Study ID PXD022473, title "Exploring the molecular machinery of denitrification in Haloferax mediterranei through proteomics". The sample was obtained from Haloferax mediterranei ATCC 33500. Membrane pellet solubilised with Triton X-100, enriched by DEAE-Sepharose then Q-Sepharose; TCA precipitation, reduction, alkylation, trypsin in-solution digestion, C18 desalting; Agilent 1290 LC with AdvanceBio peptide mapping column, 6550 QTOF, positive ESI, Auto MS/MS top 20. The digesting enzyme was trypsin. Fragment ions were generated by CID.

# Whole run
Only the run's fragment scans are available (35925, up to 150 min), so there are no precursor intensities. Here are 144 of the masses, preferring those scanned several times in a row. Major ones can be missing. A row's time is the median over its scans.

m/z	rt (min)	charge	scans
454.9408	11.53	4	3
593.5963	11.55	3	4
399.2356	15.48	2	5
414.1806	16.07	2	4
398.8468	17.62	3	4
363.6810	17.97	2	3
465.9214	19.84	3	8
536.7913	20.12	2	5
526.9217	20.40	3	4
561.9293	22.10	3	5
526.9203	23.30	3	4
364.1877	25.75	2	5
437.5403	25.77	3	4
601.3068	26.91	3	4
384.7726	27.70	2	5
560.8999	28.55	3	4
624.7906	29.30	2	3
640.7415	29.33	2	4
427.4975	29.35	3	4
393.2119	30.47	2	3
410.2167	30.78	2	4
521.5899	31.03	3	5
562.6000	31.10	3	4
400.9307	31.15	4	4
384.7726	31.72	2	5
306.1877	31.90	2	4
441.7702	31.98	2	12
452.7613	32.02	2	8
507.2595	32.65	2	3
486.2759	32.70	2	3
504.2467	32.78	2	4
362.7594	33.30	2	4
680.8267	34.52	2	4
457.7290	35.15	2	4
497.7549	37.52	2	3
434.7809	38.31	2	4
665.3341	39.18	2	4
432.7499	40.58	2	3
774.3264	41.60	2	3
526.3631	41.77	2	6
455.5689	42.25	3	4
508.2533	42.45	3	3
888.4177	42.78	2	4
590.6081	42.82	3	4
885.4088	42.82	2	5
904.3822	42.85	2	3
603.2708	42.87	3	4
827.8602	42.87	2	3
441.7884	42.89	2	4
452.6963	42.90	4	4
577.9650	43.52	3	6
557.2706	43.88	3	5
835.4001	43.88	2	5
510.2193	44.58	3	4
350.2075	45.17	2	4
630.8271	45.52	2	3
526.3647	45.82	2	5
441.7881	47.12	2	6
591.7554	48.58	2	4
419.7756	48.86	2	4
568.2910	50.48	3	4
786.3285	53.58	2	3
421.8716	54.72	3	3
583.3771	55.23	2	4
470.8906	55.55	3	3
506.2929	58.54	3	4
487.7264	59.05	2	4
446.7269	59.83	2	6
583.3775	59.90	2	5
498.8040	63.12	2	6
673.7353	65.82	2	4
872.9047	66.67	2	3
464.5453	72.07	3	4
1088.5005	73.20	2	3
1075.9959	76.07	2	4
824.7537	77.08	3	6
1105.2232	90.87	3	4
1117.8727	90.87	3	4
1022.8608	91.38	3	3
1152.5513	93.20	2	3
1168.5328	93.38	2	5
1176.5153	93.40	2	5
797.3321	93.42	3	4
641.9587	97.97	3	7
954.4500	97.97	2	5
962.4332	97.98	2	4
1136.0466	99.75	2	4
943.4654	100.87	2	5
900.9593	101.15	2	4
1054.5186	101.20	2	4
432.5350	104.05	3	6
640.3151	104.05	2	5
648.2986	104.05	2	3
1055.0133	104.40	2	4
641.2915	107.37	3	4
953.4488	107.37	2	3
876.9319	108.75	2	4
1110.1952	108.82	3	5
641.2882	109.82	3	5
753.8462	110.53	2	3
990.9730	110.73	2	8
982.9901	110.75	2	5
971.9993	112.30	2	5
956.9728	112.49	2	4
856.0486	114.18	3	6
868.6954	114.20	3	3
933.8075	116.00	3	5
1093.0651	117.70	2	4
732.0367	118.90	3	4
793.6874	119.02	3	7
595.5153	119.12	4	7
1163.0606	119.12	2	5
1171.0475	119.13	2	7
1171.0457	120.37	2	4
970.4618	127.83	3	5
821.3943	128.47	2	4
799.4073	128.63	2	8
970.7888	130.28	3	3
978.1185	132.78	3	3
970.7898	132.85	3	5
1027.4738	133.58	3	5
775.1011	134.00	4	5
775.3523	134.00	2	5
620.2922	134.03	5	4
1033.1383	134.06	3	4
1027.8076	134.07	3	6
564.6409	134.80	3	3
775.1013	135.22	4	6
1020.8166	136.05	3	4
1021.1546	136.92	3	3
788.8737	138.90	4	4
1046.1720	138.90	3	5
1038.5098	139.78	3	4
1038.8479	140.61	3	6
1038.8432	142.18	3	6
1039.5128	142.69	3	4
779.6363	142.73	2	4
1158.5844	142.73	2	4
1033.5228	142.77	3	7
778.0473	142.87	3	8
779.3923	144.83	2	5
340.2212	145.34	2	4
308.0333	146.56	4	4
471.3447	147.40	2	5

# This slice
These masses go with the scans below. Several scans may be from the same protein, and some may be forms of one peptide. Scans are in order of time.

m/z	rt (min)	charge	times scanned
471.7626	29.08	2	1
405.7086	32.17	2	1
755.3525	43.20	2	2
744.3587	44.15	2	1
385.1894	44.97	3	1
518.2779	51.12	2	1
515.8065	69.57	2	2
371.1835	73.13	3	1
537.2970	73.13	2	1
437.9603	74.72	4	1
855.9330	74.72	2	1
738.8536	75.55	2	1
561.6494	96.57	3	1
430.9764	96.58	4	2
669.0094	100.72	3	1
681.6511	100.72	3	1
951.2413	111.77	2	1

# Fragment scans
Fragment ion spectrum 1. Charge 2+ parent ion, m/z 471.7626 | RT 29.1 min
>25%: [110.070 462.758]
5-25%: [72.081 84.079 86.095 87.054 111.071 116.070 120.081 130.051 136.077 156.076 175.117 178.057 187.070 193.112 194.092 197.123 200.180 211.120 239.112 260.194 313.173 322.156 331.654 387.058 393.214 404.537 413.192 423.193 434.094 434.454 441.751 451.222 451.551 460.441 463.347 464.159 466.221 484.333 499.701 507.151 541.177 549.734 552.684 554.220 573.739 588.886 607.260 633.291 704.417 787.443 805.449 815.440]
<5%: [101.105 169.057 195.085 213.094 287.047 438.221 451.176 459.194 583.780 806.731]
Candidates:
* HTGYPVLR (prob. 95%)
Protein: Zinc metalloprotease (C439_09015, M0J0Q4)
Marked peaks:
72.081,imm(V)
86.095,imm(L/I)
110.070,imm(H)
136.077,imm(Y)
175.117,y1
211.120,a2
239.112,b2
459.194,b4
787.443,y7-H2O
805.449,y7

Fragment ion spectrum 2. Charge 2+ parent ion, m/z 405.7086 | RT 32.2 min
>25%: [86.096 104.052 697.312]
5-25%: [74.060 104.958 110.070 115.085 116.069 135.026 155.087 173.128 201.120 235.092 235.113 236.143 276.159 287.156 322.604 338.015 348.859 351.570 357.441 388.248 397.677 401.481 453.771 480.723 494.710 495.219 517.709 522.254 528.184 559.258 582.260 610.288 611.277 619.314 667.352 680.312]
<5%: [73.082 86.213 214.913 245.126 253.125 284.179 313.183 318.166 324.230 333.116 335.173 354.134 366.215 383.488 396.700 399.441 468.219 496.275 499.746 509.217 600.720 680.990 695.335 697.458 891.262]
Candidates:
* LSDELHP (prob. 90%)
Protein: Small ribosomal subunit protein uS4 (rpsD, I3R8A8)
Marked peaks:
86.096,imm(L/I)
110.070,imm(H)
116.069,y1
173.128,a2
201.120,b2
253.125,y2
366.215,y3
396.700,precursor-H2O^2+
495.219,DELH internal
610.288,y5
695.335,b6
697.312,y6

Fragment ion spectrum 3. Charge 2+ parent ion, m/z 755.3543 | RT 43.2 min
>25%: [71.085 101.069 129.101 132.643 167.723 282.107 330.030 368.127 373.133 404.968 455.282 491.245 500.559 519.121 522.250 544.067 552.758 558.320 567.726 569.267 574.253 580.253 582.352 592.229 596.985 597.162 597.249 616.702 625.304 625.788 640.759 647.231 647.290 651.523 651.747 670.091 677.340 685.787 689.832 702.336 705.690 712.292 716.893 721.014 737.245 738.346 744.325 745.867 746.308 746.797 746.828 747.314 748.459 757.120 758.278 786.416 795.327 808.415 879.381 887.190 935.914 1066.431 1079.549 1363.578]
Candidates:
* MEEGPASLDSGAPVK with a sodium ion in place of a proton (+21.982 Da) (unlocalised) (prob. 40%)
Protein: Halocyanin (petE, I3R2S6), if the peptide is right
Marked peaks:
129.101,y1-H2O
558.320,y6
625.304,y13^2+
746.828,precursor-NH3^2+
808.415,y8
1363.578,b14

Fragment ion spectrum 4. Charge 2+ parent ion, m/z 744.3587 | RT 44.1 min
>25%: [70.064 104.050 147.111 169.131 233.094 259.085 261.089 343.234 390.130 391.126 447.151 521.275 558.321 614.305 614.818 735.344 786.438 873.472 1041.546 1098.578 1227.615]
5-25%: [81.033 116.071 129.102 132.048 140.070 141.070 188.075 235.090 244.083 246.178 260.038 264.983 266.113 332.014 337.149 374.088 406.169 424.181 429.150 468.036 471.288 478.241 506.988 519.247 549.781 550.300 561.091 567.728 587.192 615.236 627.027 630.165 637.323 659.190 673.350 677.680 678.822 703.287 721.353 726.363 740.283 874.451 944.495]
Candidates:
* MEEGPASLDSGAPVK (prob. 99%)
Protein: Halocyanin (petE, I3R2S6)
Marked peaks:
70.064,imm(P)
104.050,imm(M)
129.102,y1-H2O
147.111,y1
233.094,a2
246.178,y2
261.089,b2
343.234,y3
390.130,b3
429.150,b4-H2O
447.151,b4
471.288,y5
521.275,y11^2+
549.781,y12^2+
558.321,y6
614.305,y13^2+
615.236,b6
673.350,y7
678.822,y14^2+
735.344,precursor-H2O^2+
786.438,y8
873.472,y9
944.495,y10
1041.546,y11
1098.578,y12
1227.615,y13

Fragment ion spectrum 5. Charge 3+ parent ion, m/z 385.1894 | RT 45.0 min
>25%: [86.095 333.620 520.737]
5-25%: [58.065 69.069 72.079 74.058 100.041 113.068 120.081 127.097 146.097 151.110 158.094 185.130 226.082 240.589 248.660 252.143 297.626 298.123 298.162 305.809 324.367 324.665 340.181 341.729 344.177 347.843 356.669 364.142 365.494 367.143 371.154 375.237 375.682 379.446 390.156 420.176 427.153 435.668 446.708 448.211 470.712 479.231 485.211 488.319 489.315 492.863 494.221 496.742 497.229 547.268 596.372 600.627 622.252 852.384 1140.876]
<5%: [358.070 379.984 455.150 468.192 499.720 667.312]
Candidates:
* IAQEADLLSR and a calcium ion in place of two protons (+37.947 Da), position not fixed by the fragments (prob. 90%)
Protein: Small ribosomal subunit protein uS4 (rpsD, I3R8A8)
Marked peaks:
86.095,imm(L/I)
158.094,y1-NH3
185.130,b2
356.669,y6^2+
375.237,y3
485.211,y8^2+
488.319,y4
520.737,y9^2+

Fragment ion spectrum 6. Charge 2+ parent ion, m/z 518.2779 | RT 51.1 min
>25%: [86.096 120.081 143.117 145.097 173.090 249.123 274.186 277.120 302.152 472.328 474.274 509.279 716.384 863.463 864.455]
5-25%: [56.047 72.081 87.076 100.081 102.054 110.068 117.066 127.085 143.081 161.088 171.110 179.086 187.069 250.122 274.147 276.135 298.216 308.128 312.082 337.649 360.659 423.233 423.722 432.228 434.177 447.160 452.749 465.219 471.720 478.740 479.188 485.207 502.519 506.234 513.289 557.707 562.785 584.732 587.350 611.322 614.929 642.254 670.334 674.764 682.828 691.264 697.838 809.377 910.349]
Candidates:
* ATFEDVVVR (prob. 98%)
Protein: Zinc metalloprotease (C439_09015, M0J0Q4)
Marked peaks:
72.081,imm(V)
102.054,imm(E)
120.081,imm(F)
145.097,a2
173.090,b2
274.186,y2
302.152,b3-H2O
423.233,y7-H2O^2+
423.722,y7-NH3^2+
432.228,y7^2+
472.328,y4
509.279,precursor-H2O^2+
587.350,y5
716.384,y6
863.463,y7

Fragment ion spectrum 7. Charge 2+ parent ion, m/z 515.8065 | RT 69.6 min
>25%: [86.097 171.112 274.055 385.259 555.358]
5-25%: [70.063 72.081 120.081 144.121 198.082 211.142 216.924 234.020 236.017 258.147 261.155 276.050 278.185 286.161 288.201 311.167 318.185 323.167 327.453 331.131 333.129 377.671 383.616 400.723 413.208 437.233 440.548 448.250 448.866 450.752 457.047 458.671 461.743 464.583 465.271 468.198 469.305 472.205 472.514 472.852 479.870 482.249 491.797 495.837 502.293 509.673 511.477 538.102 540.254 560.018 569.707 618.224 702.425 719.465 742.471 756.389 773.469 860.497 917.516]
Candidates:
* IGSAFGIPIR (prob. 99%)
Protein: Zinc metalloprotease (C439_09015, M0J0Q4)
Marked peaks:
70.063,imm(P)
86.097,imm(L/I)
120.081,imm(F)
171.112,b2
258.147,b3
278.185,y5^2+
288.201,y2
311.167,b4-H2O
385.259,y3
450.752,y9-NH3^2+
555.358,y5
702.425,y6
773.469,y7
860.497,y8
917.516,y9

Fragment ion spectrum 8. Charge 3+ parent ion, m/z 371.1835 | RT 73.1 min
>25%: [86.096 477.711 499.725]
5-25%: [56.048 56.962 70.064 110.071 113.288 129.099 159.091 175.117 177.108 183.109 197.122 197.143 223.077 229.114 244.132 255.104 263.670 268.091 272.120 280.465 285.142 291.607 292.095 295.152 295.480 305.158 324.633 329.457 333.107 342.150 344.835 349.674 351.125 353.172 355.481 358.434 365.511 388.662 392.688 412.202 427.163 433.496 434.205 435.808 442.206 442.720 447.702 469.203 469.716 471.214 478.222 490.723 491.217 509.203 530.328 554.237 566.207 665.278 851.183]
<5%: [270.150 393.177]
Candidates:
* LDVTDILER + a calcium ion in place of two protons (+37.947 Da) (site open) (prob. 90%)
Protein: Small ribosomal subunit protein uS4 (rpsD, I3R8A8)
Marked peaks:
86.096,imm(L/I)
175.117,y1
229.114,b2
342.150,y5^2+
365.511,precursor-NH3^3+
442.206,y7^2+
490.723,y8-H2O^2+
491.217,y8-NH3^2+
499.725,y8^2+
530.328,y4
665.278,y5-H2O

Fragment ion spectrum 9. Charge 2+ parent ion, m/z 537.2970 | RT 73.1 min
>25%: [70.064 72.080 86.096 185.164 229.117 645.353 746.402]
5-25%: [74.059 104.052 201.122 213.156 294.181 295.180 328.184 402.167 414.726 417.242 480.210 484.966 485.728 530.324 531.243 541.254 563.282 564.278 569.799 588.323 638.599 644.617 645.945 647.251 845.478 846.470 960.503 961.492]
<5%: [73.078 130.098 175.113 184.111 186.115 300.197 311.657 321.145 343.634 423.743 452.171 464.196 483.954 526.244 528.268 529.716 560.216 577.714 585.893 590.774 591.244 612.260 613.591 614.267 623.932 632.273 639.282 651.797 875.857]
Candidates:
* LDVTDILER (prob. 99%)
Protein: Small ribosomal subunit protein uS4 (rpsD, I3R8A8)
Marked peaks:
72.080,imm(V)
74.059,imm(T)
86.096,imm(L/I)
201.122,a2
229.117,b2
300.197,a3
328.184,b3
414.726,y7-NH3^2+
417.242,y3
526.244,b5-H2O
530.324,y4
645.353,y5
746.402,y6
845.478,y7
960.503,y8

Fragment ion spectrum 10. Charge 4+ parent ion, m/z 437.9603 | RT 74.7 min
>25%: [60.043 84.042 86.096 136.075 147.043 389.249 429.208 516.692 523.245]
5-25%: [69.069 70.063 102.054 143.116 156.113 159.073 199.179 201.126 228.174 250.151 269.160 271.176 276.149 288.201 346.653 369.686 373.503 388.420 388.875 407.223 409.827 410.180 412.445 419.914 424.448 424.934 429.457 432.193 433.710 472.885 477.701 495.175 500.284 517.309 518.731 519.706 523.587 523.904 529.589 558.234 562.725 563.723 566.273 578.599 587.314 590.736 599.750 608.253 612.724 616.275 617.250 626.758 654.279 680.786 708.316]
Candidates:
* YGILSTEDDISQTLR plus a potassium ion in place of a proton (+37.956 Da), site not determined (prob. 40%)
Protein: Small ribosomal subunit protein uS4 (rpsD, I3R8A8), if the peptide is right
Marked peaks:
86.096,imm(L/I)
102.054,imm(E)
136.075,imm(Y)
250.151,y4-H2O^2+
271.176,y2-NH3
288.201,y2
389.249,y3
433.710,precursor-NH3^4+
500.284,y4-NH3
517.309,y4
587.314,y5-NH3
599.750,y10-NH3^2+
708.316,y12^2+

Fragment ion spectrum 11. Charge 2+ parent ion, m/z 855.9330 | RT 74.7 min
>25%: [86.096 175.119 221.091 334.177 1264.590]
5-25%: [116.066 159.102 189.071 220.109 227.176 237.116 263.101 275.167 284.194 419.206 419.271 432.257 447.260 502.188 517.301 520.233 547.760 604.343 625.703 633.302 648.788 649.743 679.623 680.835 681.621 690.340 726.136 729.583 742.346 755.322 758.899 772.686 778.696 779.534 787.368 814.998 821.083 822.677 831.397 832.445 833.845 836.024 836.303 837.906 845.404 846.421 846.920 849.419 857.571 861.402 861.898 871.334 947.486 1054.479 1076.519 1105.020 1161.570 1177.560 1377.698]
Candidates:
* YGILSTEDDISQTLR (prob. 99%)
Protein: Small ribosomal subunit protein uS4 (rpsD, I3R8A8)
Marked peaks:
86.096,imm(L/I)
175.119,y1
221.091,b2
227.176,IL internal
284.194,GIL internal
334.177,b3
447.260,b4
517.301,y4
604.343,y5
680.835,y12-NH3^2+
832.445,y7
846.920,precursor-H2O^2+
861.402,b8-H2O
947.486,y8
1076.519,y9
1177.560,y10
1264.590,y11
1377.698,y12

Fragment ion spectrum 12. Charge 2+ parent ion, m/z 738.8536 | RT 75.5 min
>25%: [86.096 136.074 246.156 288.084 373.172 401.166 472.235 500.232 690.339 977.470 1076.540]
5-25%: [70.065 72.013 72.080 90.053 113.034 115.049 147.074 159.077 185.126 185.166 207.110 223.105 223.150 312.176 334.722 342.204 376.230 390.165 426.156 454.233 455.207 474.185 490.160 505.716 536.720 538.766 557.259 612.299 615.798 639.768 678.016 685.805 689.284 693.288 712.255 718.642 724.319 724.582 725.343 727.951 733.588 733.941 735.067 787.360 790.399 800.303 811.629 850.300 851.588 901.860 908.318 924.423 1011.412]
Candidates:
* N[+0.9840]GDLVGMVTLDDAR (prob. 60%)
Protein: Zinc metalloprotease (C439_09015, M0J0Q4), if the peptide is right
Marked peaks:
72.080,imm(V)
86.096,imm(L/I)
246.156,y2
288.084,b3
373.172,a4
401.166,b4
500.232,b5
538.766,y10^2+
557.259,b6
690.339,y6
787.360,b8
977.470,y9
1076.540,y10

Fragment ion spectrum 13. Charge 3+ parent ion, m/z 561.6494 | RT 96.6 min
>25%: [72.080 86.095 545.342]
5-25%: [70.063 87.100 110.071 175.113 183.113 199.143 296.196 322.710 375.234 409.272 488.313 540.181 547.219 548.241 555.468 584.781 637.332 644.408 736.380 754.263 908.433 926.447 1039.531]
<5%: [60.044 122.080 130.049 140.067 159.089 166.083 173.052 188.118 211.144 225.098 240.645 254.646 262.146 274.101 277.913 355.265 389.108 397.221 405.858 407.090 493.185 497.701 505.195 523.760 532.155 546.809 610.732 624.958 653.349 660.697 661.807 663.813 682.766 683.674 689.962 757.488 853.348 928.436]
Candidates:
* LPVVDETGDLVGLISR (prob. 99%)
Protein: Zinc metalloprotease (C439_09015, M0J0Q4)
Marked peaks:
60.044,imm(S)
70.063,imm(P)
72.080,imm(V)
86.095,imm(L/I)
188.118,y3^2+
199.143,VV internal
211.144,b2
262.146,y2
274.101,TGD internal
296.196,PVV internal
322.710,y6^2+
375.234,y3
488.313,y4
545.342,y5
644.408,y6
653.349,b6
736.380,b7-H2O
757.488,y7
908.433,b9-H2O
926.447,b9
1039.531,b10

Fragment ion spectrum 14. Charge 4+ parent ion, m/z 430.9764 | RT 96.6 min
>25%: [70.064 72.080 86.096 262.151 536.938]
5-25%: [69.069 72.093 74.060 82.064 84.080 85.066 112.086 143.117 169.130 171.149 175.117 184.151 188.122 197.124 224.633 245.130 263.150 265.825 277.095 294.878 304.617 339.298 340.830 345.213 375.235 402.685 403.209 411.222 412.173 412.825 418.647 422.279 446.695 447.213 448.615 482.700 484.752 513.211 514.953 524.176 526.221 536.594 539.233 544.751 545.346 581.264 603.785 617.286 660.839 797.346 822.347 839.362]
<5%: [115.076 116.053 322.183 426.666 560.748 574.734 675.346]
Candidates:
* LPVVDETGDLVGLISR with a calcium ion in place of two protons (+37.947 Da); the site is not settled (prob. 40%)
Protein: Zinc metalloprotease (C439_09015, M0J0Q4), if the peptide is right
Marked peaks:
70.064,imm(P)
72.080,imm(V)
74.060,imm(T)
86.096,imm(L/I)
112.086,imm(R-NH3)
175.117,y1
188.122,y3^2+
262.151,y2
375.235,y3
411.222,PVVD internal
545.346,y5

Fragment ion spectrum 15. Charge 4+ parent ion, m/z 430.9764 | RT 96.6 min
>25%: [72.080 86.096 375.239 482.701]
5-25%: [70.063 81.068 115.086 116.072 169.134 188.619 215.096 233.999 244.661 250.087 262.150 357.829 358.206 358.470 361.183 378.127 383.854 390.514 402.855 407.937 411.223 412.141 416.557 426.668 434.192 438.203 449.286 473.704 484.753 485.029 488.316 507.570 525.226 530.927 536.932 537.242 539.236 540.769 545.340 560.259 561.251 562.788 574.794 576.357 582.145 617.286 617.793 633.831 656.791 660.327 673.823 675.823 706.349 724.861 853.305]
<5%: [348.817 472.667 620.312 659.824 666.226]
Candidates:
* LPVVDETGDLVGLISR plus a potassium ion in place of a proton (+37.956 Da), site not determined (prob. 40%)
Protein: Zinc metalloprotease (C439_09015, M0J0Q4), if the peptide is right
Marked peaks:
70.063,imm(P)
72.080,imm(V)
86.096,imm(L/I)
244.661,y4^2+
262.150,y2
358.206,y3-NH3
375.239,y3
411.223,PVVD internal
488.316,y4
545.340,y5
706.349,y13^2+

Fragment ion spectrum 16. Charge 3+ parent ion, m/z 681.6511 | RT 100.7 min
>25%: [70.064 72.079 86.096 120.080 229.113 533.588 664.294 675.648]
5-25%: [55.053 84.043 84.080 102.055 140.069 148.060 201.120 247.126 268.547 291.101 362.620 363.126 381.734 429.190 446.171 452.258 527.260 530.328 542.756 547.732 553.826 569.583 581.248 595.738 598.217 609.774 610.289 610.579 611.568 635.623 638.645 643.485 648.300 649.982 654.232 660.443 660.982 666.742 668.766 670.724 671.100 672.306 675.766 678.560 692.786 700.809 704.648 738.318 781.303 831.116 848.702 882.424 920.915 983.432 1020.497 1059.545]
Candidates:
* ESLDVVDETTSVAELLER with a calcium ion in place of two protons (+37.947 Da) (unlocalised) (prob. 30%)
* MPRTNPFDDFEELFER (prob. 20%)
Protein: Zinc metalloprotease (C439_09015, M0J0Q4), if the peptide is right
Marked peaks (first sequence):
72.079,imm(V)
86.096,imm(L/I)
102.055,a1
530.328,y4
675.648,precursor-H2O^3+
700.809,y12^2+

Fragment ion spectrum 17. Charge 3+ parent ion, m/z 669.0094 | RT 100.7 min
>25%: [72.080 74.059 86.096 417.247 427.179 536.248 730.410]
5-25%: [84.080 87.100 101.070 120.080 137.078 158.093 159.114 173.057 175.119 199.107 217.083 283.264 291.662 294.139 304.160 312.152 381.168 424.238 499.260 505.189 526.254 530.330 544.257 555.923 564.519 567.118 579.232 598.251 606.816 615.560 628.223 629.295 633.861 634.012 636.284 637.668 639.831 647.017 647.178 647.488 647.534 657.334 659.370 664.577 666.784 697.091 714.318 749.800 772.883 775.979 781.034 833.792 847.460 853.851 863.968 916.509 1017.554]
Candidates:
* ESLDVVDETTSVAELLER (prob. 99%)
Protein: Zinc metalloprotease (C439_09015, M0J0Q4)
Marked peaks:
72.080,imm(V)
74.059,imm(T)
86.096,imm(L/I)
87.100,imm(L/I) iso1
158.093,y1-NH3
175.119,y1
217.083,b2
304.160,y2
312.152,b3-H2O
417.247,y3
427.179,b4-H2O
526.254,b5-H2O
530.330,y4
544.257,b5
659.370,y5
730.410,y6
916.509,y8
1017.554,y9

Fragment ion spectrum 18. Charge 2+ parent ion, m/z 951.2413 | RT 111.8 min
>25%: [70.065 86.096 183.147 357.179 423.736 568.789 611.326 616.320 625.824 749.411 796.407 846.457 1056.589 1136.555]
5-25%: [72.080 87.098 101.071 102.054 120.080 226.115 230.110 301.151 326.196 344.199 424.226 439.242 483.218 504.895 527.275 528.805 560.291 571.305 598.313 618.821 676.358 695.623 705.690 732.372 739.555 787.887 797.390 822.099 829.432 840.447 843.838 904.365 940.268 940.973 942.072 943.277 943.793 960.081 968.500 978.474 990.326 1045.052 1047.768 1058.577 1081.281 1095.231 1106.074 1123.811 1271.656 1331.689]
Candidates: no confident match

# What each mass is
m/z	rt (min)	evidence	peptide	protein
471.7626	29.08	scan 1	HTGYPVLR	Zinc metalloprotease (M0J0Q4)
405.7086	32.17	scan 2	LSDELHP	rpsD
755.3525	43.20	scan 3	MEEGPASLDSGAPVK + a sodium ion in place of a proton (+21.982 Da) (site open) (only a guess)	petE, if the peptide is right
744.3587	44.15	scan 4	MEEGPASLDSGAPVK	petE
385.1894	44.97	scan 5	IAQEADLLSR plus a calcium ion in place of two protons (+37.947 Da), site not determined	rpsD
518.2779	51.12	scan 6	ATFEDVVVR	Zinc metalloprotease (M0J0Q4)
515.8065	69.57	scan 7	IGSAFGIPIR	Zinc metalloprotease (M0J0Q4)
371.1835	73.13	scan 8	LDVTDILER plus a calcium ion in place of two protons (+37.947 Da), site not determined	rpsD
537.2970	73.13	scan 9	LDVTDILER	rpsD
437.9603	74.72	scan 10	YGILSTEDDISQTLR and a potassium ion in place of a proton (+37.956 Da), position not fixed by the fragments (only a guess)	rpsD, if the peptide is right
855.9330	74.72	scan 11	YGILSTEDDISQTLR	rpsD
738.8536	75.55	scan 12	N[+0.9840]GDLVGMVTLDDAR (uncertain)	Zinc metalloprotease (M0J0Q4), if the peptide is right
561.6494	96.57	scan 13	LPVVDETGDLVGLISR	Zinc metalloprotease (M0J0Q4)
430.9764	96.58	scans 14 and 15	LPVVDETGDLVGLISR with a potassium ion in place of a proton (+37.956 Da); the site is not settled (only a guess)	Zinc metalloprotease (M0J0Q4), if the peptide is right
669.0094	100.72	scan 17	ESLDVVDETTSVAELLER	Zinc metalloprotease (M0J0Q4)
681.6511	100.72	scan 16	ESLDVVDETTSVAELLER with a calcium ion in place of two protons (+37.947 Da) (unlocalised) (only a guess)	Zinc metalloprotease (M0J0Q4), if the peptide is right
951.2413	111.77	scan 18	no label	-

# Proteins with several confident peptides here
- Scans 1, 6, 7, 13 and 17: 5 peptides of Zinc metalloprotease (C439_09015, M0J0Q4). These scans cover residues 11-20, 247-255, 262-279, 285-292 and 350-365 of its 395 residues. Scans 12, 14, 15 and 16 may belong here too.
- Scans 2, 5, 8, 9 and 11: 4 peptides of Small ribosomal subunit protein uS4 (rpsD, I3R8A8). These scans cover residues 22-31, 82-105 and 162-168 of its 175 residues. Scan 10 may belong here too.